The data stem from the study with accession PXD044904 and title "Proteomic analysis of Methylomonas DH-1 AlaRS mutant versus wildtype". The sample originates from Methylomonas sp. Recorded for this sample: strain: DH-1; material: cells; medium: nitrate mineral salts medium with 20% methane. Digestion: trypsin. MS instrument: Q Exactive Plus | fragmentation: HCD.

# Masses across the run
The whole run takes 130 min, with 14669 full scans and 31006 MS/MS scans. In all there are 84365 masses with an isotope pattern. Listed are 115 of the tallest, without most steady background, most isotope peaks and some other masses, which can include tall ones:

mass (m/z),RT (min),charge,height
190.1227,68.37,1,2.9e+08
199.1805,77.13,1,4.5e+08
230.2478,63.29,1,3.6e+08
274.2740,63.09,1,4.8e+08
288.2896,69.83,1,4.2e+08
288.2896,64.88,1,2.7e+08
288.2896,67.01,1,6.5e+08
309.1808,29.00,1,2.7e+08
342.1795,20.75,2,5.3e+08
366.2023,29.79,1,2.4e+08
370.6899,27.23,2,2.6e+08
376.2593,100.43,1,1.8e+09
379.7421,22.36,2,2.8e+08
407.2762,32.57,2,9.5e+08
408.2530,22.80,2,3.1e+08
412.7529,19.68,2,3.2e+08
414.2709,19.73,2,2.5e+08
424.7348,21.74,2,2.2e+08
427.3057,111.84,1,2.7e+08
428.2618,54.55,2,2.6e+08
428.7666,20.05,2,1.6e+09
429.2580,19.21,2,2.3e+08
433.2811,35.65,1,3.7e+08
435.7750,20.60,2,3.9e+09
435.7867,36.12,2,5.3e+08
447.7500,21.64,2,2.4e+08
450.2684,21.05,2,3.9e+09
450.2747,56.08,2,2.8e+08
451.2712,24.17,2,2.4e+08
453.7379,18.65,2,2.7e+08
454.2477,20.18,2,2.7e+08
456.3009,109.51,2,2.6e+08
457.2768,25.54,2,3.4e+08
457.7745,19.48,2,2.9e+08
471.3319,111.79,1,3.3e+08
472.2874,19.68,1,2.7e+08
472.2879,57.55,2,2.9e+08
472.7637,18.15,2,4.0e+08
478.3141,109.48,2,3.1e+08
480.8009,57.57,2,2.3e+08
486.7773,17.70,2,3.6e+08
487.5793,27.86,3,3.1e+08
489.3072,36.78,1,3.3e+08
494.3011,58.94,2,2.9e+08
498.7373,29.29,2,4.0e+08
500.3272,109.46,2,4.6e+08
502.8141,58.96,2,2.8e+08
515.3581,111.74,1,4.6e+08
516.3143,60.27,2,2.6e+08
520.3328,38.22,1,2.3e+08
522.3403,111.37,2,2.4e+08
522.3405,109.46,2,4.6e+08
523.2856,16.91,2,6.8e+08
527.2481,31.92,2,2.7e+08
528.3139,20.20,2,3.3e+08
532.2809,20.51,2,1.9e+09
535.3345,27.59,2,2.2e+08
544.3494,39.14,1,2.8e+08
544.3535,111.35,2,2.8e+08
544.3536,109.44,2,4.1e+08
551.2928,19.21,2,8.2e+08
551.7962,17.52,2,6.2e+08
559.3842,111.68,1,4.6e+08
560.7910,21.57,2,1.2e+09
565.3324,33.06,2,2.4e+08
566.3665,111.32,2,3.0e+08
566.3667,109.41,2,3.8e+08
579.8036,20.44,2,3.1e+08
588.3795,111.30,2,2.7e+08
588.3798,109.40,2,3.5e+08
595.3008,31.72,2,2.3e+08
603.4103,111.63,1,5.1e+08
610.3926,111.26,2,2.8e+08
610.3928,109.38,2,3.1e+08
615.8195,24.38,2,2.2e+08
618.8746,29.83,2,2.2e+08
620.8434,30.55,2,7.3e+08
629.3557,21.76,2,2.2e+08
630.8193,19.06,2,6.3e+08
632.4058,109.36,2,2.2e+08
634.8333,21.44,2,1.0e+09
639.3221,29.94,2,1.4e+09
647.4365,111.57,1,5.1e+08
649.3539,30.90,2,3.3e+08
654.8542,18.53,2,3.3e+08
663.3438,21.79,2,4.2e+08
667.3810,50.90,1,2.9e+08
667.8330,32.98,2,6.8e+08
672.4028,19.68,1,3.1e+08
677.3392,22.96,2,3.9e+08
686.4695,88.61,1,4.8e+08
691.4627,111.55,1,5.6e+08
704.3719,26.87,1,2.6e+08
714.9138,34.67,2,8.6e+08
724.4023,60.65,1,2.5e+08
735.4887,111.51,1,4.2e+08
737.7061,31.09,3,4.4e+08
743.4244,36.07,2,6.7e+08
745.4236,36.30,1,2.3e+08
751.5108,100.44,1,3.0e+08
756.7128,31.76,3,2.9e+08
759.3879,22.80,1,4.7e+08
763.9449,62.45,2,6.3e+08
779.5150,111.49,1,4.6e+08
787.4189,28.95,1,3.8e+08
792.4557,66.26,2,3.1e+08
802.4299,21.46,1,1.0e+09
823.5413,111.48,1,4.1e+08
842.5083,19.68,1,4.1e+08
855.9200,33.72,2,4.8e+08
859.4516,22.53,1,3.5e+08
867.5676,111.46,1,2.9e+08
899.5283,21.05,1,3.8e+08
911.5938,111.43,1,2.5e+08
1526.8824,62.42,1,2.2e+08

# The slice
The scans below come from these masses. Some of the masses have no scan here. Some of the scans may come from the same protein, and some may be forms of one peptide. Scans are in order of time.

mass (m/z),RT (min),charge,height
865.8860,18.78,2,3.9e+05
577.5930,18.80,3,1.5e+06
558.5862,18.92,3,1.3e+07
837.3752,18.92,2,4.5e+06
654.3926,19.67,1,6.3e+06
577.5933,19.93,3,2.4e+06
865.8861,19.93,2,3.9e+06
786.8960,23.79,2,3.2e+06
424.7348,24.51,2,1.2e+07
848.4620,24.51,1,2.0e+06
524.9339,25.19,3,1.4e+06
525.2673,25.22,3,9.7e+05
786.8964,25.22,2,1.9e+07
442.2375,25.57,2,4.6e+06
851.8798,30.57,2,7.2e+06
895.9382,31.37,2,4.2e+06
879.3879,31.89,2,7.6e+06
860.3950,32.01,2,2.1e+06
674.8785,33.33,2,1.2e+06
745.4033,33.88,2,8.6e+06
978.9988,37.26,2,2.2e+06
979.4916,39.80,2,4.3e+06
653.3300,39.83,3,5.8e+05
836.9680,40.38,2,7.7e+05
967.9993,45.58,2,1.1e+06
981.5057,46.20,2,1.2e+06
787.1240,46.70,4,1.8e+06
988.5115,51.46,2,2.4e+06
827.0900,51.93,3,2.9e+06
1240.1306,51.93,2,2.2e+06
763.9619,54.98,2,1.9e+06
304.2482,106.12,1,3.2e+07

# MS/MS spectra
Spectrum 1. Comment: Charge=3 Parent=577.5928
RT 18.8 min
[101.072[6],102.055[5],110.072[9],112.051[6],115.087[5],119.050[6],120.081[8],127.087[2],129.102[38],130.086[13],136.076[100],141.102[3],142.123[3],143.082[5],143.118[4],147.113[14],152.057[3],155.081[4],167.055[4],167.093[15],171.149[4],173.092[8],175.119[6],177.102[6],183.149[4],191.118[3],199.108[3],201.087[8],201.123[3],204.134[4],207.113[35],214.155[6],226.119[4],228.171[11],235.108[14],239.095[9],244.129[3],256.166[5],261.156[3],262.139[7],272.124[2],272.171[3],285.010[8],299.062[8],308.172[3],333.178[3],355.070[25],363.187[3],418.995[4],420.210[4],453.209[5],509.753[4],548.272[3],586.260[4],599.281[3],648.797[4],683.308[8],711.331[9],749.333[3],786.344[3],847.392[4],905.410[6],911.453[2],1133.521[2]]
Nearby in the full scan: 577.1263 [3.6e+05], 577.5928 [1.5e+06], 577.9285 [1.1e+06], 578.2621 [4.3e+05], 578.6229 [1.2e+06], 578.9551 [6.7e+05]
Peak assignments: 101.07 = Q immonium | 102.06 = E immonium | 110.07 = H immonium | 115.09 = int(AA-CO) | 129.10 = y1-H2O | 130.09 = y1-NH3 | 136.08 = Y immonium | 143.08 = int(AA) | 147.11 = y1 | 167.09 = y3^2+ | 173.09 = int(AE-CO) | 201.09 = int(AE) | 207.11 = a2 | 235.11 = b2 | 244.13 = y2-H2O | 262.14 = y2 | 272.12 = int(AAE) | 308.17 = int(LH(cam)) | 333.18 = y3 | 420.21 = y4 | 453.21 = y7^2+ | 509.75 = y8^2+ | 548.27 = y5 | 586.26 = int(YDLH(cam)) | 648.80 = y10^2+ | 711.33 = y6 | 905.41 = y7 | 1133.52 = y9
Best candidate: YAAEYDLH(cam)YQSADK
Assignment confidence: 0.90
Protein: Copper oxidase (A1507_12935, A0A177NCH8, Methylomonas koyamae)

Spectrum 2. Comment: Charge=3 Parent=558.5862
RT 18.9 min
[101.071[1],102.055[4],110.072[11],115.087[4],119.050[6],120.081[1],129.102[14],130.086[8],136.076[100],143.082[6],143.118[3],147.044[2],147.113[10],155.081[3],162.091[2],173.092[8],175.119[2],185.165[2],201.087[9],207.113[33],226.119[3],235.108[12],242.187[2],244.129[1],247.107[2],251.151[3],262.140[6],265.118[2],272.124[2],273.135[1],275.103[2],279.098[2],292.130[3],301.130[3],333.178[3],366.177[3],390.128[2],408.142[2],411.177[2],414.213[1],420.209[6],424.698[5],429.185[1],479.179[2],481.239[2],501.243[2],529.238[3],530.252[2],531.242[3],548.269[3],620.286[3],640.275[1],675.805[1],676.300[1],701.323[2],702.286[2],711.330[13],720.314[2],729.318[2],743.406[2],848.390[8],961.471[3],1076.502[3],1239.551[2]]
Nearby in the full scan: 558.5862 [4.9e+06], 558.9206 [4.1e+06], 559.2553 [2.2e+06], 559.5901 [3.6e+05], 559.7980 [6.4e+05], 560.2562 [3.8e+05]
Against scan 1, this peptide measures about 57.02 Da lighter. The peaks in common include scan 1's b2, y1, y2, y3, y4, y5 and y6. Moved by the same mass, divided by the ion's charge: that scan's y7 to 848.39, y7^2+ to 424.70, y8^2+ to 481.24, y9 to 1076.50, y10^2+ to 620.29.
Peak assignments: 101.07 = Q immonium | 102.06 = E immonium | 110.07 = H immonium | 115.09 = int(AA-CO) | 129.10 = y1-H2O | 130.09 = y1-NH3 | 136.08 = Y immonium | 143.08 = int(AA) | 147.11 = y1 | 173.09 = int(AE-CO) | 201.09 = int(AE) | 207.11 = a2 | 235.11 = b2 | 244.13 = y2-H2O | 251.15 = int(LH) | 262.14 = y2 | 272.12 = int(AAE) | 273.14 = int(HY-CO) | 279.10 = int(YD) | 292.13 = int(YQ) | 301.13 = int(HY) | 333.18 = y3 | 366.18 = int(DLH) | 390.13 = int(EYD-H2O) | 408.14 = int(EYD) | 414.21 = int(LHY) | 420.21 = y4 | 424.70 = y7^2+ | 479.18 = int(AEYD) | 481.24 = y8^2+ | 529.24 = int(YDLH) | 530.25 = y5-H2O | 531.24 = y5-NH3 | 548.27 = y5 | 620.29 = y10^2+ | 675.81 = y11-H2O^2+ | 676.30 = y11-NH3^2+ | 711.33 = y6 | 848.39 = y7 | 961.47 = y8 | 1076.50 = y9 | 1239.55 = y10
Best candidate: YAAEYDLHYQSADK
Assignment confidence: 0.99
Protein: Copper oxidase (A1507_12935, A0A177NCH8, Methylomonas koyamae)

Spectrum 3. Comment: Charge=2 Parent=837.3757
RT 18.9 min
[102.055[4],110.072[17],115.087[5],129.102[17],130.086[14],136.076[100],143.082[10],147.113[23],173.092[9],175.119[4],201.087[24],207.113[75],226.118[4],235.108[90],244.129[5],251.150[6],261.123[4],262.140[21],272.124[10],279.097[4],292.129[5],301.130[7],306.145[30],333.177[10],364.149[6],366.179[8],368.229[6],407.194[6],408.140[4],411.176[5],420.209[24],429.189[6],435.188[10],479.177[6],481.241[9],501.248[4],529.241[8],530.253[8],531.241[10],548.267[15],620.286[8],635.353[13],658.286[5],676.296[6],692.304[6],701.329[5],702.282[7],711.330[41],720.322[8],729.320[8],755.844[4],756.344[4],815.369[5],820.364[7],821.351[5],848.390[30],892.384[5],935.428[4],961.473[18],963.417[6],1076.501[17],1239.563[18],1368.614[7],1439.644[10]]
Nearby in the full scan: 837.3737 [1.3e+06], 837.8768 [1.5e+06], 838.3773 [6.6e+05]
The same neutral mass as scan 2, in a different charge state and at about the same time. Shared peaks include that scan's y5, y6, y7, y8, y8^2+, y9, y10 and y10^2+.
Peak assignments: 102.06 = E immonium | 110.07 = H immonium | 115.09 = int(AA-CO) | 129.10 = y1-H2O | 130.09 = y1-NH3 | 136.08 = Y immonium | 143.08 = int(AA) | 147.11 = y1 | 173.09 = int(AE-CO) | 201.09 = int(AE) | 207.11 = a2 | 235.11 = b2 | 244.13 = y2-H2O | 251.15 = int(LH) | 262.14 = y2 | 272.12 = int(AAE) | 279.10 = int(YD) | 292.13 = int(YQ) | 301.13 = int(HY) | 306.15 = b3 | 333.18 = y3 | 364.15 = int(AEY) | 366.18 = int(DLH) | 407.19 = a4 | 408.14 = int(EYD) | 420.21 = y4 | 429.19 = int(HYQ) | 435.19 = b4 | 479.18 = int(AEYD) | 481.24 = y8^2+ | 529.24 = int(YDLH) | 530.25 = y5-H2O | 531.24 = y5-NH3 | 548.27 = y5 | 620.29 = y10^2+ | 676.30 = y11-NH3^2+ | 711.33 = y6 | 720.32 = y12^2+ | 755.84 = y13^2+ | 756.34 = y13^2+ M+1 | 848.39 = y7 | 935.43 = a8 | 961.47 = y8 | 963.42 = b8 | 1076.50 = y9 | 1239.56 = y10 | 1368.61 = y11 | 1439.64 = y12
Best candidate: YAAEYDLHYQSADK
Assignment confidence: 0.99
Protein: Copper oxidase (A1507_12935, A0A177NCH8, Methylomonas koyamae)

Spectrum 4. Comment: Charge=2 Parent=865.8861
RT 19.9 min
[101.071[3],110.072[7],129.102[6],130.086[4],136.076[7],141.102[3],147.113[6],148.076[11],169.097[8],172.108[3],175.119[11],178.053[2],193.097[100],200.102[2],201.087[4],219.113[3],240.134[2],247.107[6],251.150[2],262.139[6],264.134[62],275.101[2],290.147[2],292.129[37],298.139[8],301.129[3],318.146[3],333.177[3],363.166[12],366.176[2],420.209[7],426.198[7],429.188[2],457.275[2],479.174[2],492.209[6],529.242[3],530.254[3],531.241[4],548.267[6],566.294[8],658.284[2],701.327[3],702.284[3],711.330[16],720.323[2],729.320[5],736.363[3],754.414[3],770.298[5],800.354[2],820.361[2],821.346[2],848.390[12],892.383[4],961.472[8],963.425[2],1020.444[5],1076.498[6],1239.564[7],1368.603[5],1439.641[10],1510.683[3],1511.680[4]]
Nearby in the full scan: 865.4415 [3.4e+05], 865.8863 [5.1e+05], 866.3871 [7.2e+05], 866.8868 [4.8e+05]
The same neutral mass as scan 1, at another charge. A modification may sit on another residue here, which would move the fragments between the two sites. Recurring here: scan 1's y1, y2, y3, y4, y5 and y6.
Peak assignments: 101.07 = Q immonium | 110.07 = H immonium | 129.10 = y1-H2O | 130.09 = y1-NH3 | 136.08 = Y immonium | 147.11 = y1 | 193.10 = a1 | 201.09 = int(AE) | 251.15 = int(LH) | 262.14 = y2 | 264.13 = a2 | 292.13 = b2 | 301.13 = int(HY) | 333.18 = y3 | 363.17 = b3 | 366.18 = int(DLH) | 420.21 = y4 | 429.19 = int(HYQ) | 479.17 = int(AEYD) | 492.21 = b4 | 529.24 = int(YDLH) | 530.25 = y5-H2O | 531.24 = y5-NH3 | 548.27 = y5 | 711.33 = y6 | 720.32 = y12^2+ | 770.30 = b6 | 848.39 = y7 | 961.47 = y8 | 1020.44 = b8 | 1076.50 = y9 | 1239.56 = y10 | 1368.60 = y11 | 1439.64 = y12 | 1510.68 = y13 | 1511.68 = y13 M+1
Best candidate: (cam)-YAAEYDLHYQSADK
Assignment confidence: 0.85
Could also be: none of these (0.15)
Protein: Copper oxidase (A1507_12935, A0A177NCH8, Methylomonas koyamae)

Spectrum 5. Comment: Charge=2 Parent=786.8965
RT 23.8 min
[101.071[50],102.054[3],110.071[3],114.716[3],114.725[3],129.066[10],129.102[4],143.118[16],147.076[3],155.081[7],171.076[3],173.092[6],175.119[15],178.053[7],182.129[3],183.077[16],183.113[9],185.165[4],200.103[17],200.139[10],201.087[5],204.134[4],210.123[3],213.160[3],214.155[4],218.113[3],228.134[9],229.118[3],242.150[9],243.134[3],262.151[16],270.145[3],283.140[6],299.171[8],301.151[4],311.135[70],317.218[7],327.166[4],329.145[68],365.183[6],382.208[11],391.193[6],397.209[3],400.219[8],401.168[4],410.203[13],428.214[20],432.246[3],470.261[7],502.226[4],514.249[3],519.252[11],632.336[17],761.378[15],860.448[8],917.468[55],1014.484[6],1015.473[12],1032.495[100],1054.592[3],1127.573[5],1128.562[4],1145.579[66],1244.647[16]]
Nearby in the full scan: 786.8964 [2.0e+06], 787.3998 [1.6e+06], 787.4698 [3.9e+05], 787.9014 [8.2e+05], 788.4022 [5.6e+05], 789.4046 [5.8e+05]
Peak assignments: 101.07 = Q immonium | 102.05 = a1 | 173.09 = a2 | 175.12 = y1 | 183.08 = b2-H2O | 185.17 = int(VI-CO) | 200.10 = int(AQ) | 200.14 = int(QV-CO) | 201.09 = b2 | 213.16 = int(VI) | 214.16 = int(IQ-CO) | 228.13 = int(QV) | 229.12 = int(ID) | 242.15 = int(IQ) | 243.13 = int(EI) | 262.15 = y2 | 299.17 = int(AQV) | 301.15 = a3 | 311.14 = b3-H2O | 329.15 = b3 | 391.19 = y3 | 400.22 = a4 | 401.17 = int(DGVE) | 410.20 = b4-H2O | 428.21 = b4 | 470.26 = int(VEIQ) | 502.23 = y4-NH3 | 519.25 = y4 | 632.34 = y5 | 761.38 = y6 | 860.45 = y7 | 917.47 = y8 | 1014.48 = y9-H2O | 1015.47 = y9-NH3 | 1032.50 = y9 | 1127.57 = y10-H2O | 1128.56 = y10-NH3 | 1145.58 = y10 | 1244.65 = y11
Best candidate: EAQVIDGVEIQESR
Assignment confidence: 0.99
Protein: Copper oxidase (A1507_12935, A0A177NCH8, Methylomonas koyamae)

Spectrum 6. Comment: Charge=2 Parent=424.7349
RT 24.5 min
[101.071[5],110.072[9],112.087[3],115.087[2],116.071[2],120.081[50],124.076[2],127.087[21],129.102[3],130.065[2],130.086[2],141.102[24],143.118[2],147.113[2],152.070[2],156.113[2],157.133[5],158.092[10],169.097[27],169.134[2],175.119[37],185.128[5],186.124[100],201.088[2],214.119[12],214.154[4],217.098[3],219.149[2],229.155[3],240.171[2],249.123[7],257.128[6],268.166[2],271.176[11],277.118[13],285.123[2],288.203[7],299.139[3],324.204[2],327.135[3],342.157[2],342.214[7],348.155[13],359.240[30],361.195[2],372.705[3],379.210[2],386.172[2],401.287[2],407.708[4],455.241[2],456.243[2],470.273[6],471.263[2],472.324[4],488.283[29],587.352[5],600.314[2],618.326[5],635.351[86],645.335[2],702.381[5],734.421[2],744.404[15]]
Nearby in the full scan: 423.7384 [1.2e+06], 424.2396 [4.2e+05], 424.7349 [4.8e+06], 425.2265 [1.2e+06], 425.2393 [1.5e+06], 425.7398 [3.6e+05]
Peak assignments: 112.09 = R-NH3 immonium | 120.08 = F immonium | 157.13 = int(AL-CO) | 158.09 = y1-NH3 | 175.12 = y1 | 185.13 = int(AL) | 186.12 = a2 | 201.09 = int(EA) | 214.12 = b2 | 249.12 = int(FE-CO) | 271.18 = y2-NH3 | 277.12 = int(FE) | 288.20 = y2 | 342.21 = y3-NH3 | 348.16 = int(FEA) | 359.24 = y3 | 470.27 = y4-H2O | 488.28 = y4 | 618.33 = y5-NH3 | 635.35 = y5 | 734.42 = y6
Best candidate: NVFEALR
Assignment confidence: 0.99
Protein: Sodium:proton antiporter (A1332_16370, A0A177MGF0, Methylomonas methanica)

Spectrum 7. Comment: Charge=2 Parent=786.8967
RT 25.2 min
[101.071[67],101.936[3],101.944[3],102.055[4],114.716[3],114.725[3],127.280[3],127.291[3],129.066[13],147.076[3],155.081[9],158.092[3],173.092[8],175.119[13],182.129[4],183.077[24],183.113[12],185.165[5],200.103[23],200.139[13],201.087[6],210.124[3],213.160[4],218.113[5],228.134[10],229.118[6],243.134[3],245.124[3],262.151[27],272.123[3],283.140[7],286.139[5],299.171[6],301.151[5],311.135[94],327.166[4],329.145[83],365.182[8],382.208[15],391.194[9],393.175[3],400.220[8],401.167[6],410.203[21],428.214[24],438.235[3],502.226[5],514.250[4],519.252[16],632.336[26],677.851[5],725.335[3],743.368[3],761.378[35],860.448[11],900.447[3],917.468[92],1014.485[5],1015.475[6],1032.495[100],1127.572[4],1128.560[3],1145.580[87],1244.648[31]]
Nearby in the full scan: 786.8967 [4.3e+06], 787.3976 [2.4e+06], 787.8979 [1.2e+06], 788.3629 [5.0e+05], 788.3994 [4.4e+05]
Same precursor as scan 5. Recurring here: that scan's y4, y5, y6, y7, y8, y9, y10 and y11.
Peak assignments: 101.07 = Q immonium | 102.06 = a1 | 158.09 = y1-NH3 | 173.09 = a2 | 175.12 = y1 | 183.08 = b2-H2O | 185.17 = int(VI-CO) | 200.10 = int(AQ) | 200.14 = int(QV-CO) | 201.09 = b2 | 213.16 = int(VI) | 228.13 = int(QV) | 229.12 = int(ID) | 243.13 = int(EI) | 245.12 = y2-NH3 | 262.15 = y2 | 272.12 = int(DGV) | 286.14 = int(IDG) | 299.17 = int(AQV) | 301.15 = a3 | 311.14 = b3-H2O | 329.15 = b3 | 391.19 = y3 | 400.22 = a4 | 401.17 = int(DGVE) | 410.20 = b4-H2O | 428.21 = b4 | 502.23 = y4-NH3 | 519.25 = y4 | 632.34 = y5 | 677.85 = y12-H2O^2+ | 743.37 = y6-H2O | 761.38 = y6 | 860.45 = y7 | 900.45 = y8-NH3 | 917.47 = y8 | 1014.49 = y9-H2O | 1015.48 = y9-NH3 | 1032.50 = y9 | 1127.57 = y10-H2O | 1128.56 = y10-NH3 | 1145.58 = y10 | 1244.65 = y11
Best candidate: EAQVIDGVEIQESR
Assignment confidence: 0.99
Protein: Copper oxidase (A1507_12935, A0A177NCH8, Methylomonas koyamae)

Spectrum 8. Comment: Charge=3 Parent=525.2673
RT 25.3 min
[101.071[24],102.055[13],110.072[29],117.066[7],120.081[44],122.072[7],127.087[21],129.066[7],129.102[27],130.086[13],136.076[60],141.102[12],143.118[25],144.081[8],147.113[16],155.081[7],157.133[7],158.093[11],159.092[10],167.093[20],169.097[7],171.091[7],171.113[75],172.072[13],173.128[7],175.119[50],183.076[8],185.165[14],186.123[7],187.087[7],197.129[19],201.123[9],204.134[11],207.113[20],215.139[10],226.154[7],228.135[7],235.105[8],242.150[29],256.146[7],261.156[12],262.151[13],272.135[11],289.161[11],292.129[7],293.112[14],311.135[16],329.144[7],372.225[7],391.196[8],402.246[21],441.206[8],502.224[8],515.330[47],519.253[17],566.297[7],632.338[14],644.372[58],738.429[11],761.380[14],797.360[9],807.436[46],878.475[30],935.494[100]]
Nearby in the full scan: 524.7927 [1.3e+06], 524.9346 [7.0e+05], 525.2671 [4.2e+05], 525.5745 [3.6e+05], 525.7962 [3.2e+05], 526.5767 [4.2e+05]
Peak assignments: 101.07 = Q immonium | 102.06 = a1 | 158.09 = y1-NH3 | 175.12 = y1 | 183.08 = b2-H2O | 262.15 = y2 | 311.14 = b3-H2O | 329.14 = b3 | 391.20 = y3 | 502.22 = y4-NH3 | 519.25 = y4 | 632.34 = y5 | 761.38 = y6
Best candidate: EAQVIDGVEIQESR picked at isotope +1
Assignment confidence: 0.90
Protein: Copper oxidase (A1507_12935, A0A177NCH8, Methylomonas koyamae)

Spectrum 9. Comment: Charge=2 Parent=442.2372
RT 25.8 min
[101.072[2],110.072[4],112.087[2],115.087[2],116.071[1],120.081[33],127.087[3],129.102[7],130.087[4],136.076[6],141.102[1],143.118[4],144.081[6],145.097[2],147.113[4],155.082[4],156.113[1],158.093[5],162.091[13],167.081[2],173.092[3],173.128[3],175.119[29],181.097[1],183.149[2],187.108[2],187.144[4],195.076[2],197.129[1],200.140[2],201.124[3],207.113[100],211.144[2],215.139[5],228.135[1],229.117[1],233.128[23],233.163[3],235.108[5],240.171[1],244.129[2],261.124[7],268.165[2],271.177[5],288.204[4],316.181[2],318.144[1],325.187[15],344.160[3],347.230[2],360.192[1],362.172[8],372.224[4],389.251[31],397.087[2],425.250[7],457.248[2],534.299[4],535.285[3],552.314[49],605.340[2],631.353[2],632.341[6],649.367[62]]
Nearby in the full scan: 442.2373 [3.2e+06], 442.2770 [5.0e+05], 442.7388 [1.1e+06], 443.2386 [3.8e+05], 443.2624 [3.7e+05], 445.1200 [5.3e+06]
Peak assignments: 112.09 = R-NH3 immonium | 120.08 = F immonium | 136.08 = Y immonium | 158.09 = y1-NH3 | 175.12 = y1 | 187.14 = int(TL-CO) | 197.13 = int(TL-H2O) | 207.11 = a2 | 215.14 = int(TL) | 233.13 = int(PY-CO) | 235.11 = b2 | 261.12 = int(PY) | 271.18 = y2-NH3 | 288.20 = y2 | 316.18 = y5-H2O^2+ | 325.19 = y5^2+ | 344.16 = int(PYT-H2O) | 362.17 = int(PYT) | 372.22 = y3-NH3 | 389.25 = y3 | 534.30 = y4-H2O | 535.29 = y4-NH3 | 552.31 = y4 | 631.35 = y5-H2O | 632.34 = y5-NH3 | 649.37 = y5
Best candidate: SFPYTLR
Assignment confidence: 0.85
Could also be: none of these (0.15)
Protein: Copper oxidase (A1507_12935, A0A177NCH8, Methylomonas koyamae)

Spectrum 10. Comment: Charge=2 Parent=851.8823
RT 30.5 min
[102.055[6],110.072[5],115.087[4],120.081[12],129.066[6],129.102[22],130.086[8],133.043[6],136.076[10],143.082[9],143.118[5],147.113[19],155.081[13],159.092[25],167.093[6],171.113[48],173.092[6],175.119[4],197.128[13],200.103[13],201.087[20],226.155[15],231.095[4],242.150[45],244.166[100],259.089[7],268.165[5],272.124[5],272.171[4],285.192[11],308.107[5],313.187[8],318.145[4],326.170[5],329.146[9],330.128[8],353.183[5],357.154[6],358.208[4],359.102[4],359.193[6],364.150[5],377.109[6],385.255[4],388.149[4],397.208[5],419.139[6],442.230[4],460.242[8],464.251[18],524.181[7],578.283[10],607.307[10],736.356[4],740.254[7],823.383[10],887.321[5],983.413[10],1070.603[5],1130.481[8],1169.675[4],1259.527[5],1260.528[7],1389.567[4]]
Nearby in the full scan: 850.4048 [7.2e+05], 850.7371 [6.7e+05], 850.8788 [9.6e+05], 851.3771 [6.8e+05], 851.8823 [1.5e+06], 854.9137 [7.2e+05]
Peak assignments: 102.06 = E immonium | 115.09 = int(AA-CO) | 120.08 = F immonium | 129.07 = int(GA) | 129.10 = y1-H2O | 130.09 = y1-NH3 | 133.04 = C(cam) immonium | 143.08 = int(AA) | 143.12 = a2 | 147.11 = y1 | 171.11 = b2 | 173.09 = int(AE-CO) | 200.10 = int(GAA) | 201.09 = int(AE) | 226.16 = y2-H2O | 242.15 = b3 | 244.17 = y2 | 272.12 = int(AAE) | 285.19 = a4 | 308.11 = int(FC(cam)) | 313.19 = b4 | 329.15 = int(GAAE) | 330.13 = int(AEE) | 359.19 = y3 | 364.15 = int(SEF) | 442.23 = b5 | 460.24 = y4 | 524.18 = int(EFC(cam)S) | 607.31 = y5 | 736.36 = y6 | 823.38 = y7 | 983.41 = y8 | 1130.48 = y9 | 1259.53 = y10 | 1260.53 = y10 M+1
Best candidate: LGAAEEFC(cam)SEFTDPK picked at isotope +2
Assignment confidence: 0.99
Protein: Copper oxidase (A1507_12935, A0A177NCH8, Methylomonas koyamae)

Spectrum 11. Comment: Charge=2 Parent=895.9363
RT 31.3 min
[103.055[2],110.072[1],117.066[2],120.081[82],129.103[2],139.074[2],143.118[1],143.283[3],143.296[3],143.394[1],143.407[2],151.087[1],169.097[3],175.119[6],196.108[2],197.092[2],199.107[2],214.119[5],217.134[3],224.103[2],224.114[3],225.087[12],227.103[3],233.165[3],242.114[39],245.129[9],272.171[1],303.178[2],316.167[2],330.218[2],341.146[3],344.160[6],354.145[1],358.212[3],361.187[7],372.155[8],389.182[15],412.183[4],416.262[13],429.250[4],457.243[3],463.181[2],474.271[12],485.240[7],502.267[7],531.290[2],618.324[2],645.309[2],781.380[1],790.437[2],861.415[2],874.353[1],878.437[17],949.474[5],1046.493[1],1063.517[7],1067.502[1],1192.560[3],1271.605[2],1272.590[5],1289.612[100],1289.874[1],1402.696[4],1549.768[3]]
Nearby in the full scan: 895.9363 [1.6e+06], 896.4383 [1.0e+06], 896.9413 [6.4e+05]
Peak assignments: no assignments
Best candidate: no confident match

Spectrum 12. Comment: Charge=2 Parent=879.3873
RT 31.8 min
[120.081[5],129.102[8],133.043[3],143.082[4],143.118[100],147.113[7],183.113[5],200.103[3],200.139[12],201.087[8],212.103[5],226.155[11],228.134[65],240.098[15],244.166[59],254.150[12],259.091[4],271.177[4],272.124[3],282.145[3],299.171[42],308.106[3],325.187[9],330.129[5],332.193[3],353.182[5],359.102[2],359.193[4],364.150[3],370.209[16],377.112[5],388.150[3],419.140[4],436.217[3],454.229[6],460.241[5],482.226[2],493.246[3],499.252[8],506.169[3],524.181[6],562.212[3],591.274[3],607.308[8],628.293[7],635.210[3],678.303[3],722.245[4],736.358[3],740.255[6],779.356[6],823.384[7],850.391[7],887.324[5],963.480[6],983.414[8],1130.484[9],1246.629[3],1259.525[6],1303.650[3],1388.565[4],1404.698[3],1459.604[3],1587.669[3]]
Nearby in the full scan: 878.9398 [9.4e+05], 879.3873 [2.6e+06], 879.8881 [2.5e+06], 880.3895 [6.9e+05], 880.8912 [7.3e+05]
Peak assignments: 120.08 = F immonium | 129.10 = y1-H2O | 133.04 = C(cam) immonium | 143.08 = int(AA) | 143.12 = a1 | 147.11 = y1 | 200.10 = int(GAA) | 200.14 = a2 | 201.09 = int(AE) | 226.16 = y2-H2O | 228.13 = b2 | 244.17 = y2 | 259.09 = int(EE) | 271.18 = a3 | 272.12 = int(AAE) | 299.17 = b3 | 308.11 = int(FC(cam)) | 330.13 = int(AEE) | 359.10 = int(C(cam)SE-H2O) | 359.19 = y3 | 364.15 = int(SEF) | 370.21 = b4 | 377.11 = int(C(cam)SE) | 460.24 = y4 | 499.25 = b5 | 524.18 = int(EFC(cam)S) | 607.31 = y5 | 628.29 = b6 | 736.36 = y6 | 823.38 = y7 | 983.41 = y8 | 1130.48 = y9 | 1259.53 = y10 | 1388.57 = y11 | 1459.60 = y12 | 1587.67 = y14
Best candidate: (cam)-LGAAEEFC(cam)SEFTDPK
Assignment confidence: 0.85
Could also be: none of these (0.15)
Protein: Copper oxidase (A1507_12935, A0A177NCH8, Methylomonas koyamae)

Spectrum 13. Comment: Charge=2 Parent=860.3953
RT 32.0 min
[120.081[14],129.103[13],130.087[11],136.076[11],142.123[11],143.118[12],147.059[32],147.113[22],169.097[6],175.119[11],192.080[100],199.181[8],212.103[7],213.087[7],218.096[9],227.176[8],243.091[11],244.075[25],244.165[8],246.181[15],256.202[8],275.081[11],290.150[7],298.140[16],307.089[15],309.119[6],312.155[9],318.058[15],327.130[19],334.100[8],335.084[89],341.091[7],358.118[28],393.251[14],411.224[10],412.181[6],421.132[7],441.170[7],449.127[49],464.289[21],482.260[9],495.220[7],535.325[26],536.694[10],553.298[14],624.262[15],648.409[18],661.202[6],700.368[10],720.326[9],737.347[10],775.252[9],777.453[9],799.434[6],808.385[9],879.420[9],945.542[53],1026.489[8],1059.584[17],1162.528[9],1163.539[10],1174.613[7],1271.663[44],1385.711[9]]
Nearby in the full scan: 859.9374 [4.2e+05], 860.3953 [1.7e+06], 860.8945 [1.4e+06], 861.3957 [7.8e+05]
Peak assignments: 120.08 = F immonium | 129.10 = y1-H2O | 130.09 = y1-NH3 | 147.06 = a1 | 147.11 = y1 | 169.10 = int(PA) | 212.10 = int(NP) | 213.09 = int(PD) | 246.18 = y2 | 275.08 = int(C(cam)N) | 290.15 = int(AAF) | 298.14 = int(PAE) | 307.09 = a2 | 327.13 = int(NPD) | 335.08 = b2 | 393.25 = y3 | 411.22 = int(PAEI) | 412.18 = int(NPAE) | 421.13 = a3 | 449.13 = b3 | 464.29 = y4 | 482.26 = int(PAEIA) | 495.22 = int(PDNPA) | 535.33 = y5 | 553.30 = int(PAEIAA) | 624.26 = int(PDNPAE) | 648.41 = y6 | 661.20 = b5 | 775.25 = b6 | 777.45 = y7 | 945.54 = y9 | 1059.58 = y10 | 1174.61 = y11 | 1271.66 = y12 | 1385.71 = y13
Best candidate: (carb)-MC(cam)NPDNPAEIAAFVK
Assignment confidence: 0.80
Could also be: none of these (0.20)
Protein: Copper oxidase (A1507_12935, A0A177NCH8, Methylomonas koyamae), if the peptide is right

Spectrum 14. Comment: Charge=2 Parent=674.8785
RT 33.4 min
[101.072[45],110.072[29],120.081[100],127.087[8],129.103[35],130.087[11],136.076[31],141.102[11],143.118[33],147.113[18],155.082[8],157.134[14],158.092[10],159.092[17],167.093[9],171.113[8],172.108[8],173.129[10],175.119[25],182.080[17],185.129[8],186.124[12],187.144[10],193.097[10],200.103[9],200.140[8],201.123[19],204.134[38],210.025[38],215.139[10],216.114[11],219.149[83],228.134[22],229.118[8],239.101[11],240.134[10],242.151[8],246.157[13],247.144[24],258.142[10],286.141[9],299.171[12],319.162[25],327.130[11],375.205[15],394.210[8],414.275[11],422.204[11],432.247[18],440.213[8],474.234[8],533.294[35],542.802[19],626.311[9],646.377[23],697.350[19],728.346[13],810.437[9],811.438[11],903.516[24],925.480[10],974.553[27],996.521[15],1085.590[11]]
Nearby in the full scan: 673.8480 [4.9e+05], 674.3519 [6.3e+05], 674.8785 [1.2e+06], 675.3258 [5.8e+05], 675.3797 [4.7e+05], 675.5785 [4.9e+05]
Peak assignments: 101.07 = Q immonium | 120.08 = F immonium | 129.10 = y1-H2O | 130.09 = y1-NH3 | 147.11 = y1 | 172.11 = int(QA-CO) | 173.13 = int(SL-CO) | 186.12 = y2-H2O | 187.14 = int(LT-CO) | 200.10 = int(QA) | 200.14 = int(VQ-CO) | 201.12 = int(SL) | 204.13 = y2 | 215.14 = int(LT) | 219.15 = a2 | 228.13 = int(VQ) | 229.12 = int(LD) | 247.14 = b2 | 286.14 = int(LDG) | 299.17 = int(VQA) | 319.16 = y3 | 375.21 = b3 | 432.25 = y4 | 533.29 = y5 | 542.80 = y11-H2O^2+ | 646.38 = y6 | 903.52 = y9 | 974.55 = y10 | 1085.59 = y11-NH3
Best candidate: FVQAGSLLTLDGK
Assignment confidence: 0.99
Protein: Pilus assembly protein PilN (A1356_13140, A0A177NHR6, Methylomonas koyamae)

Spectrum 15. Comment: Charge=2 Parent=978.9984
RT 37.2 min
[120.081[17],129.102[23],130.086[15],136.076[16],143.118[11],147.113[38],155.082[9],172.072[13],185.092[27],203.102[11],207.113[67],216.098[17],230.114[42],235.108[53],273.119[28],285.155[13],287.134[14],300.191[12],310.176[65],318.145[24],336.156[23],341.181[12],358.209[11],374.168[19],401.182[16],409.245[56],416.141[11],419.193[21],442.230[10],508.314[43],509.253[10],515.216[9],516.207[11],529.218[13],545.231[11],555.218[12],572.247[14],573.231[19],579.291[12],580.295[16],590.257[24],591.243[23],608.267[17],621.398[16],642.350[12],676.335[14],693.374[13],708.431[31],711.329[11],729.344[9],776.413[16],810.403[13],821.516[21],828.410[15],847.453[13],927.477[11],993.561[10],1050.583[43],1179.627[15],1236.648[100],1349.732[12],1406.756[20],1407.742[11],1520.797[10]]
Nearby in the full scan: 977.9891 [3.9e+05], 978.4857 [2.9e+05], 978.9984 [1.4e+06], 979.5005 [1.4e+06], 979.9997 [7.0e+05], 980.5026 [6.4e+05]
Peak assignments: 120.08 = F immonium | 129.10 = y1-H2O | 130.09 = y1-NH3 | 136.08 = Y immonium | 147.11 = y1 | 172.07 = int(NG) | 185.09 = int(TT-H2O) | 203.10 = int(TT) | 207.11 = a2 | 216.10 = int(TN) | 235.11 = b2 | 273.12 = int(TNG) | 285.16 = int(NGI) | 300.19 = int(SLV) | 310.18 = y2 | 318.15 = b3-H2O | 336.16 = b3 | 374.17 = int(TTNG) | 409.25 = y3 | 419.19 = b4-H2O | 508.31 = y4 | 590.26 = b6-H2O | 591.24 = b6-NH3 | 608.27 = b6 | 621.40 = y5 | 708.43 = y6 | 821.52 = y7 | 993.56 = y9 | 1050.58 = y10 | 1179.63 = y11 | 1236.65 = y12 | 1349.73 = y13 | 1406.76 = y14 | 1520.80 = y15
Best candidate: SFTTNGIGEGGDISLVVYK
Assignment confidence: 0.99
Protein: Copper oxidase (A1507_12935, A0A177NCH8, Methylomonas koyamae)

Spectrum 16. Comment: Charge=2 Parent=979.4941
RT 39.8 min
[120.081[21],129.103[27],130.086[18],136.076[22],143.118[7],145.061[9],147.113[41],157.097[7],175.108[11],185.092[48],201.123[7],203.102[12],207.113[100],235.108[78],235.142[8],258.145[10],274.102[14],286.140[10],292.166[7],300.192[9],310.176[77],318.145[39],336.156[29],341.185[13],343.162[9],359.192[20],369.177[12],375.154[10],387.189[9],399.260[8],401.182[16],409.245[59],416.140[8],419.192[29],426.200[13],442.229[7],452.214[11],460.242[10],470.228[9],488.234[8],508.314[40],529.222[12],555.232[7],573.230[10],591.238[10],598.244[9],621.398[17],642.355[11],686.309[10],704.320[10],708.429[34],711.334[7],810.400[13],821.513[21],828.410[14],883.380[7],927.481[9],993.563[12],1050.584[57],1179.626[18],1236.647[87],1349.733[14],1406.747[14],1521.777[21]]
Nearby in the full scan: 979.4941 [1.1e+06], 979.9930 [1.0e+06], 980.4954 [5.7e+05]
Compared with scan 15, this peptide measures about 0.99 Da heavier. The peaks in common include that scan's y6, y7, y9, y10, y11, y12, y13 and y14. Moved by the same mass: scan 15's y15 to 1521.78.
Peak assignments: 120.08 = F immonium | 129.10 = y1-H2O | 130.09 = y1-NH3 | 136.08 = Y immonium | 147.11 = y1 | 175.11 = int(TT-CO) | 185.09 = int(TT-H2O) | 201.12 = int(IS) | 203.10 = int(TT) | 207.11 = a2 | 235.11 = b2 | 274.10 = int(TN(deam)G) | 286.14 = int(N(deam)GI) | 292.17 = y2-H2O | 300.19 = int(SLV) | 310.18 = y2 | 318.15 = b3-H2O | 336.16 = b3 | 343.16 = int(N(deam)GIG) | 375.15 = int(TTN(deam)G) | 387.19 = int(TN(deam)GI) | 399.26 = int(SLVV) | 409.25 = y3 | 419.19 = b4-H2O | 508.31 = y4 | 591.24 = b6-H2O | 621.40 = y5 | 704.32 = b7-H2O | 708.43 = y6 | 821.51 = y7 | 993.56 = y9 | 1050.58 = y10 | 1179.63 = y11 | 1236.65 = y12 | 1349.73 = y13 | 1406.75 = y14 | 1521.78 = y15
Best candidate: SFTTN(deam)GIGEGGDISLVVYK
Assignment confidence: 0.99
Protein: Copper oxidase (A1507_12935, A0A177NCH8, Methylomonas koyamae)

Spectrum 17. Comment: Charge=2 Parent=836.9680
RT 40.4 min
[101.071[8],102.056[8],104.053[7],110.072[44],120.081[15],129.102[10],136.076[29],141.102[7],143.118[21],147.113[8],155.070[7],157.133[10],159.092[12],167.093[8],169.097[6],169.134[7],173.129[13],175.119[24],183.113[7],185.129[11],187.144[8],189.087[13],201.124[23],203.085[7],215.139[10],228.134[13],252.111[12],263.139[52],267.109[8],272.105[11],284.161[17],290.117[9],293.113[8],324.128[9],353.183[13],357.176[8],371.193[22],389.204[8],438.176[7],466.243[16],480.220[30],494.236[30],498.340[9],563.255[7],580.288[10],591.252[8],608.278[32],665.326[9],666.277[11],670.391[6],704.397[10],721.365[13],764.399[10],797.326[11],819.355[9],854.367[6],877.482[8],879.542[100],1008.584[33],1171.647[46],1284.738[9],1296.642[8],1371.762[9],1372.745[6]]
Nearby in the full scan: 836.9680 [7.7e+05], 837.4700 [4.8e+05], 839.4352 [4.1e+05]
Peak assignments: 102.06 = E immonium | 136.08 = Y immonium | 175.12 = y1 | 189.09 = b2 | 284.16 = b3-H2O | 371.19 = b4-H2O | 389.20 = b4 | 498.34 = y4 | 879.54 = y8 | 1008.58 = y9 | 1171.65 = y10 | 1284.74 = y11 | 1371.76 = y12
Best candidate: STLSLYEPVANPLLR
Assignment confidence: 0.99
Protein: Copper oxidase (A1507_12935, A0A177NCH8, Methylomonas koyamae)

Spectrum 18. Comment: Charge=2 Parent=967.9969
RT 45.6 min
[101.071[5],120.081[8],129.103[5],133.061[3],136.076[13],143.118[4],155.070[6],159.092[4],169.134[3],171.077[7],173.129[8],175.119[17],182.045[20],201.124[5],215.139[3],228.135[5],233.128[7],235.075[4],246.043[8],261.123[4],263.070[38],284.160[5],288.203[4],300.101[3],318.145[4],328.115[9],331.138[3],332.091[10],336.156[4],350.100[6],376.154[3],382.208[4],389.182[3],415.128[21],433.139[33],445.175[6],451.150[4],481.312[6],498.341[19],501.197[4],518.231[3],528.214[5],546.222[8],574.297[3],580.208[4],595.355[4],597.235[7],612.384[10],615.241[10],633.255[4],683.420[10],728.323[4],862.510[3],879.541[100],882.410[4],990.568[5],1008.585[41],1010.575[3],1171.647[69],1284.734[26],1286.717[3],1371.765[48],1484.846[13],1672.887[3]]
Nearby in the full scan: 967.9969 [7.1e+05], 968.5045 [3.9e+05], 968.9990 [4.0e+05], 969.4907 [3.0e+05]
Compared with scan 17, this peptide measures about 262.06 Da heavier. Shared peaks include that scan's y1, y4, y8, y9, y10, y11 and y12. Moved by the same mass: scan 17's b2 to 451.15 (b4 here).
Peak assignments: 136.08 = Y immonium | 173.13 = int(LS-CO) | 175.12 = y1 | 201.12 = int(LS) | 215.14 = int(TL) | 235.08 = a2 | 263.07 = b2 | 288.20 = y2 | 332.09 = b3-H2O | 350.10 = b3 | 382.21 = int(PVAN) | 433.14 = b4-H2O | 451.15 = b4 | 481.31 = y4-NH3 | 498.34 = y4 | 546.22 = b5-H2O | 595.36 = y5-NH3 | 612.38 = y5 | 633.26 = b6-H2O | 683.42 = y6 | 862.51 = y8-NH3 | 879.54 = y8 | 990.57 = y9-H2O | 1008.59 = y9 | 1171.65 = y10 | 1284.73 = y11 | 1371.77 = y12 | 1484.85 = y13
Best candidate: DM(ox)STLSLYEPVANPLLR
Assignment confidence: 0.99
Protein: Copper oxidase (A1507_12935, A0A177NCH8, Methylomonas koyamae)

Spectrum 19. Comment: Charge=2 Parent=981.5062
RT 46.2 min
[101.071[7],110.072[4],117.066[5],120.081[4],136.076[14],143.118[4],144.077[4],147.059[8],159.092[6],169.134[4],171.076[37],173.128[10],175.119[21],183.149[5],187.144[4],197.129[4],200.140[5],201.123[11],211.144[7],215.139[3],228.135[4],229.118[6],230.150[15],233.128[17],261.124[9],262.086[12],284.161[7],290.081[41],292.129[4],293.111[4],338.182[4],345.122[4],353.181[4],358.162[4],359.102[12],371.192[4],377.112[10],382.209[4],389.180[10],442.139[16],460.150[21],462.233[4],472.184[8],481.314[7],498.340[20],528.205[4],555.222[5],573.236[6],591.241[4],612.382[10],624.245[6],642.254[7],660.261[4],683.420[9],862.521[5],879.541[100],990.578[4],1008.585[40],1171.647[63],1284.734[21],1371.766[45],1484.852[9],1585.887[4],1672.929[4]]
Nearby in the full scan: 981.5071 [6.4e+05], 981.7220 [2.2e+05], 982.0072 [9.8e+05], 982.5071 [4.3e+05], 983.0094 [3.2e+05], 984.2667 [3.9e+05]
Compared with scan 18, this peptide measures about 27.02 Da heavier. Recurring here: that scan's y5, y6, y8, y9, y10, y11, y12 and y13. Moved by the same mass: that scan's b2 to 290.08, b3 to 377.11.
Peak assignments: 136.08 = Y immonium | 169.13 = int(PV-CO) | 173.13 = int(LS-CO) | 175.12 = y1 | 183.15 = int(PL-CO) | 187.14 = int(TL-CO) | 197.13 = int(PV) | 201.12 = int(LS) | 211.14 = int(PL) | 215.14 = int(TL) | 262.09 = a2 | 290.08 = b2 | 293.11 = int(YE) | 359.10 = b3-H2O | 377.11 = b3 | 382.21 = int(PVAN) | 460.15 = b4-H2O | 481.31 = y4-NH3 | 498.34 = y4 | 573.24 = b5-H2O | 591.24 = b5 | 612.38 = y5 | 660.26 = b6-H2O | 683.42 = y6 | 862.52 = y8-NH3 | 879.54 = y8 | 990.58 = y9-H2O | 1008.59 = y9 | 1171.65 = y10 | 1284.73 = y11 | 1371.77 = y12 | 1484.85 = y13 | 1585.89 = y14 | 1672.93 = y15
Best candidate: (carb)-DMSTLSLYEPVANPLLR
Assignment confidence: 0.65
Could also be: none of these (0.35)
Protein: Copper oxidase (A1507_12935, A0A177NCH8, Methylomonas koyamae), if the peptide is right

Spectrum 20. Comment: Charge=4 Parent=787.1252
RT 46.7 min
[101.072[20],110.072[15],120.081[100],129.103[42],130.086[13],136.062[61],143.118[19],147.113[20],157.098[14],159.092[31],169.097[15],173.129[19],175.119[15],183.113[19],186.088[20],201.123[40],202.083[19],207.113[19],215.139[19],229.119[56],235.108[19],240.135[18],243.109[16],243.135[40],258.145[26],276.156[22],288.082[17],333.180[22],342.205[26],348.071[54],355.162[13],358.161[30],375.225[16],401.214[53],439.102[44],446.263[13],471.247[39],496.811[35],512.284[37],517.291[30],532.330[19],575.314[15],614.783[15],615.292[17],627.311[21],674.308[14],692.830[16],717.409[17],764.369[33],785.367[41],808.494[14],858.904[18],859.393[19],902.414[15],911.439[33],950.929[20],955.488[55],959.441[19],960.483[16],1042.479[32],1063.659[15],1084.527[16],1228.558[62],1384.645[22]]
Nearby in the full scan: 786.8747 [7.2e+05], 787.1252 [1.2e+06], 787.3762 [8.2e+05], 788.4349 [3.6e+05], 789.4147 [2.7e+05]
Peak assignments: 101.07 = Q immonium | 110.07 = H immonium | 120.08 = F immonium | 129.10 = y1-H2O | 130.09 = y1-NH3 | 147.11 = y1 | 157.10 = int(GV) | 159.09 = W immonium | 186.09 = int(GQ) | 201.12 = a2 | 202.08 = int(NS) | 207.11 = int(SF-CO) | 215.14 = int(LE-CO) | 229.12 = b2 | 235.11 = int(SF) | 243.11 = int(GQG) | 243.14 = int(LE) | 258.15 = y2-H2O | 276.16 = y2 | 288.08 = int(DDG) | 342.21 = b3 | 358.16 = int(DLE) | 375.23 = y3 | 471.25 = b4 | 512.28 = y4 | 614.78 = y9^2+ | 627.31 = y5 | 692.83 = y11^2+ | 764.37 = y6 | 785.37 = y13^2+ | 858.90 = y14^2+ | 902.41 = y15^2+ | 911.44 = y7 | 950.93 = y16-NH3^2+ | 959.44 = y16^2+ | 1042.48 = y8 | 1228.56 = y9 | 1384.65 = y11
Best candidate: LDLELSGVDDGLNSFGQGVWMFHDHVEK picked at isotope +1
Assignment confidence: 0.70
Could also be: IDLELSGVDDGLNSFGQGVWMFHDHVEK picked at isotope +1 (0.30)
These differ only by I and L, which have the same mass.
Protein: Copper oxidase (A1507_12935, A0A177NCH8, Methylomonas koyamae)

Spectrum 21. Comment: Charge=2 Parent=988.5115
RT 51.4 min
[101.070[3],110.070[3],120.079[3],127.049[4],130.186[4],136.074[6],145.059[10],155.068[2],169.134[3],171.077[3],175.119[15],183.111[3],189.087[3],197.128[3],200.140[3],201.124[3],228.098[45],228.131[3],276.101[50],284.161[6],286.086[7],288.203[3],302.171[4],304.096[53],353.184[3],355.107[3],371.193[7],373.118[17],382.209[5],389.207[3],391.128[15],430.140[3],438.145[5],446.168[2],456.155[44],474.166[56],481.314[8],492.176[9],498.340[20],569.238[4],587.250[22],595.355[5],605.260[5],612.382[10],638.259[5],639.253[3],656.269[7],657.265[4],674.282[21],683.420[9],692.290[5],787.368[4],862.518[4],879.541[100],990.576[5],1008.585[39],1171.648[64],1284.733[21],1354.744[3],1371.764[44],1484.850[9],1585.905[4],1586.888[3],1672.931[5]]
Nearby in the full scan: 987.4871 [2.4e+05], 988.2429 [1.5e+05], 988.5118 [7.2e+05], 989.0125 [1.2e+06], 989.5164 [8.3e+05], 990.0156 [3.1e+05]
Against scan 18, this peptide measures about 41.03 Da heavier. Recurring here: scan 18's y5, y6, y8, y9, y10, y11, y12 and y13. Shifted by that mass: that scan's b2 to 304.10, b3 to 391.13, b4 to 492.18.
Peak assignments: 136.07 = Y immonium | 145.06 = a1 | 169.13 = int(PV-CO) | 171.08 = int(ST-H2O) | 175.12 = y1 | 189.09 = int(ST) | 197.13 = int(PV) | 201.12 = int(LS) | 276.10 = a2 | 284.16 = int(STL-H2O) | 286.09 = b2-H2O | 288.20 = y2 | 302.17 = int(STL) | 304.10 = b2 | 373.12 = b3-H2O | 382.21 = int(PVAN) | 391.13 = b3 | 474.17 = b4-H2O | 481.31 = y4-NH3 | 492.18 = b4 | 498.34 = y4 | 587.25 = b5-H2O | 595.36 = y5-NH3 | 605.26 = b5 | 612.38 = y5 | 674.28 = b6-H2O | 683.42 = y6 | 692.29 = b6 | 787.37 = b7-H2O | 862.52 = y8-NH3 | 879.54 = y8 | 990.58 = y9-H2O | 1008.59 = y9 | 1171.65 = y10 | 1284.73 = y11 | 1354.74 = y12-NH3 | 1371.76 = y12 | 1484.85 = y13 | 1585.91 = y14 | 1672.93 = y15
Best candidate: (cam)-DMSTLSLYEPVANPLLR
Assignment confidence: 0.60
Could also be: DM(cam)STLSLYEPVANPLLR (0.10); D(cam)MSTLSLYEPVANPLLR (0.05); none of these (0.25)
Localization is not certain.
Protein: Copper oxidase (A1507_12935, A0A177NCH8, Methylomonas koyamae), if the peptide is right

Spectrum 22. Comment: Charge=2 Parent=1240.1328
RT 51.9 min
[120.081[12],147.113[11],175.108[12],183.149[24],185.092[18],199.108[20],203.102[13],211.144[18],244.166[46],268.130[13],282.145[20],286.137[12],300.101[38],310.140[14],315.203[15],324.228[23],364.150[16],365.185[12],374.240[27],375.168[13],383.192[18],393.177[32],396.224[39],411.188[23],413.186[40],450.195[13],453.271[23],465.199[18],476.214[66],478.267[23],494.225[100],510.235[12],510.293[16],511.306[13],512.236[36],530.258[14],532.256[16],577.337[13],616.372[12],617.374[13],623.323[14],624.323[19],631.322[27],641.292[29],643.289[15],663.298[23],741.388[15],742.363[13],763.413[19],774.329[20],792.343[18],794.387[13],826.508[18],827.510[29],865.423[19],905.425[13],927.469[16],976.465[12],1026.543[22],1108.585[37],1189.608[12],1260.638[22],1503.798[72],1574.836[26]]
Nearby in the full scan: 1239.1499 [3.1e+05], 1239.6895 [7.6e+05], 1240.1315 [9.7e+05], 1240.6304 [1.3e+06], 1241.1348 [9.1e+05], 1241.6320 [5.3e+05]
Peak assignments: 120.08 = F immonium | 147.11 = y1 | 199.11 = a2 | 244.17 = y2 | 310.14 = b3-H2O | 315.20 = y3 | 364.15 = int(TFD) | 396.22 = int(PGIQ) | 411.19 = b4-H2O | 465.20 = int(TTFD) | 478.27 = y4 | 512.24 = b5-H2O | 532.26 = int(PTFW) | 577.34 = y5 | 631.32 = int(PTFWV) | 663.30 = int(PTTTFD) | 763.41 = y6 | 774.33 = b7-H2O | 792.34 = b7 | 794.39 = int(PTFWVY) | 905.43 = b8 | 976.47 = b9 | 1108.59 = y9 | 1503.80 = y13 | 1574.84 = y14
Best candidate: EPTTTFDIAPGIQPTFWVYAPK
Assignment confidence: 0.90
Protein: Copper oxidase (A1507_12935, A0A177NCH8, Methylomonas koyamae)

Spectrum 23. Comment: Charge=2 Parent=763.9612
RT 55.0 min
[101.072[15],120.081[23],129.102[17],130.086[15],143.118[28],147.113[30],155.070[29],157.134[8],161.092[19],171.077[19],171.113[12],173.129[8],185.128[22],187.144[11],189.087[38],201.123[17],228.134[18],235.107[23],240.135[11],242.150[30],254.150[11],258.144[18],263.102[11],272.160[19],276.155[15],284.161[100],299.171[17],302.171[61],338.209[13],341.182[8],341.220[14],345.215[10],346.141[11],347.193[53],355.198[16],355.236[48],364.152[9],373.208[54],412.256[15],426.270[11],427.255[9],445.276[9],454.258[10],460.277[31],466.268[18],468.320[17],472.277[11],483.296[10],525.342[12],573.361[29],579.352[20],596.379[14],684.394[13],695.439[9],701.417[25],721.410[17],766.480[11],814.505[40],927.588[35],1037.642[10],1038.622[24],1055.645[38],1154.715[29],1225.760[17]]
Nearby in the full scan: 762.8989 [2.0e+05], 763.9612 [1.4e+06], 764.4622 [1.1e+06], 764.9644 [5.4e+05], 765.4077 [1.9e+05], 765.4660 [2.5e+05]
Peak assignments: 101.07 = Q immonium | 129.10 = y1-H2O | 130.09 = y1-NH3 | 143.12 = int(AV-CO) | 147.11 = y1 | 157.13 = int(LA-CO) | 161.09 = a2 | 171.08 = b2-H2O | 171.11 = int(AV) | 173.13 = int(SL-CO) | 185.13 = int(LA) | 189.09 = b2 | 201.12 = int(SL) | 228.13 = int(VQ) | 242.15 = int(QL) | 254.15 = int(SLA-H2O) | 258.14 = y2-H2O | 272.16 = int(SLA) | 276.16 = y2 | 284.16 = b3-H2O | 299.17 = int(AVQ) | 302.17 = b3 | 341.22 = int(VQL) | 345.22 = a4 | 347.19 = y3 | 355.20 = b4-H2O | 355.24 = int(QLL) | 373.21 = b4 | 412.26 = int(LAVQ) | 426.27 = int(QLIA) | 427.26 = int(LIAE) | 460.28 = y4 | 468.32 = int(LLQL) | 472.28 = b5 | 483.30 = int(QLLQ) | 573.36 = y5 | 684.39 = y6-NH3 | 701.42 = y6 | 814.51 = y7 | 927.59 = y8 | 1037.64 = y9-H2O | 1038.62 = y9-NH3 | 1055.65 = y9 | 1154.72 = y10 | 1225.76 = y11
Best candidate: TSLAVQLLQLIAEK
Assignment confidence: 0.99
Protein: Coenzyme A biosynthesis bifunctional protein CoaBC (coaBC, A0A177NA07, Methylomonas koyamae)

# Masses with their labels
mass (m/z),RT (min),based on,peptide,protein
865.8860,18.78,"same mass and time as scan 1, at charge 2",YAAEYDLH(cam)YQSADK,Copper oxidase (A0A177NCH8)
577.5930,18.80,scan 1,YAAEYDLH(cam)YQSADK,Copper oxidase (A0A177NCH8)
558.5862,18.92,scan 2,YAAEYDLHYQSADK,Copper oxidase (A0A177NCH8)
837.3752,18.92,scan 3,YAAEYDLHYQSADK,Copper oxidase (A0A177NCH8)
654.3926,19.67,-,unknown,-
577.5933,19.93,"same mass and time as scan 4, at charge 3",(cam)-YAAEYDLHYQSADK,Copper oxidase (A0A177NCH8)
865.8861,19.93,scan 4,(cam)-YAAEYDLHYQSADK,Copper oxidase (A0A177NCH8)
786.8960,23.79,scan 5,EAQVIDGVEIQESR,Copper oxidase (A0A177NCH8)
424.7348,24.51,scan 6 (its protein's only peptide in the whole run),NVFEALR,Sodium:proton antiporter (A0A177MGF0) (rests on one peptide)
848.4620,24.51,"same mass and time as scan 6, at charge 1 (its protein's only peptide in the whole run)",NVFEALR,Sodium:proton antiporter (A0A177MGF0) (rests on one peptide)
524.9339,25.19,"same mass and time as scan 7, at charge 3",EAQVIDGVEIQESR,Copper oxidase (A0A177NCH8)
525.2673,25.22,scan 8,EAQVIDGVEIQESR picked at isotope +1,Copper oxidase (A0A177NCH8)
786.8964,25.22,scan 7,EAQVIDGVEIQESR,Copper oxidase (A0A177NCH8)
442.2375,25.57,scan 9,SFPYTLR,Copper oxidase (A0A177NCH8)
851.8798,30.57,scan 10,LGAAEEFC(cam)SEFTDPK picked at isotope +2,Copper oxidase (A0A177NCH8)
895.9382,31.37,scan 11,unknown,-
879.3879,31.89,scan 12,(cam)-LGAAEEFC(cam)SEFTDPK,Copper oxidase (A0A177NCH8)
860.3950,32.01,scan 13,(carb)-MC(cam)NPDNPAEIAAFVK (uncertain),"Copper oxidase (A0A177NCH8), if the peptide is right"
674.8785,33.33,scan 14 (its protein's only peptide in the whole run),FVQAGSLLTLDGK,Pilus assembly protein PilN (A0A177NHR6) (rests on one peptide)
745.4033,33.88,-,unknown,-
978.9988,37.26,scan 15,SFTTNGIGEGGDISLVVYK,Copper oxidase (A0A177NCH8)
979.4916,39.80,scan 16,SFTTN(deam)GIGEGGDISLVVYK,Copper oxidase (A0A177NCH8)
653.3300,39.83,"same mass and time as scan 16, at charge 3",SFTTN(deam)GIGEGGDISLVVYK,Copper oxidase (A0A177NCH8)
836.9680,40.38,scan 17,STLSLYEPVANPLLR,Copper oxidase (A0A177NCH8)
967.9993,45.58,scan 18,DM(ox)STLSLYEPVANPLLR,Copper oxidase (A0A177NCH8)
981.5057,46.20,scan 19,(carb)-DMSTLSLYEPVANPLLR (uncertain),"Copper oxidase (A0A177NCH8), if the peptide is right"
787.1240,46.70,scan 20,LDLELSGVDDGLNSFGQGVWMFHDHVEK picked at isotope +1 (I or L uncertain),Copper oxidase (A0A177NCH8)
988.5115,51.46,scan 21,(cam)-DMSTLSLYEPVANPLLR (uncertain),"Copper oxidase (A0A177NCH8), if the peptide is right"
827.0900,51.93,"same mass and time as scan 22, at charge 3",EPTTTFDIAPGIQPTFWVYAPK,Copper oxidase (A0A177NCH8)
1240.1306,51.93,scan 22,EPTTTFDIAPGIQPTFWVYAPK,Copper oxidase (A0A177NCH8)
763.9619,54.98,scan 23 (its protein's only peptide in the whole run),TSLAVQLLQLIAEK,coaBC (rests on one peptide)
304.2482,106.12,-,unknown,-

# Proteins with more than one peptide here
- Scans 1, 2, 3, 4, 5, 7, 8, 9, 10, 12, 15, 16, 17, 18, 20 and 22: 9 peptides of Copper oxidase (A1507_12935, A0A177NCH8, Methylomonas koyamae). These scans cover residues 36-50, 53-66, 134-155, 158-174, 300-313, 352-358 and 420-466 of its 575 residues. Scans 13, 19 and 21 may belong here too.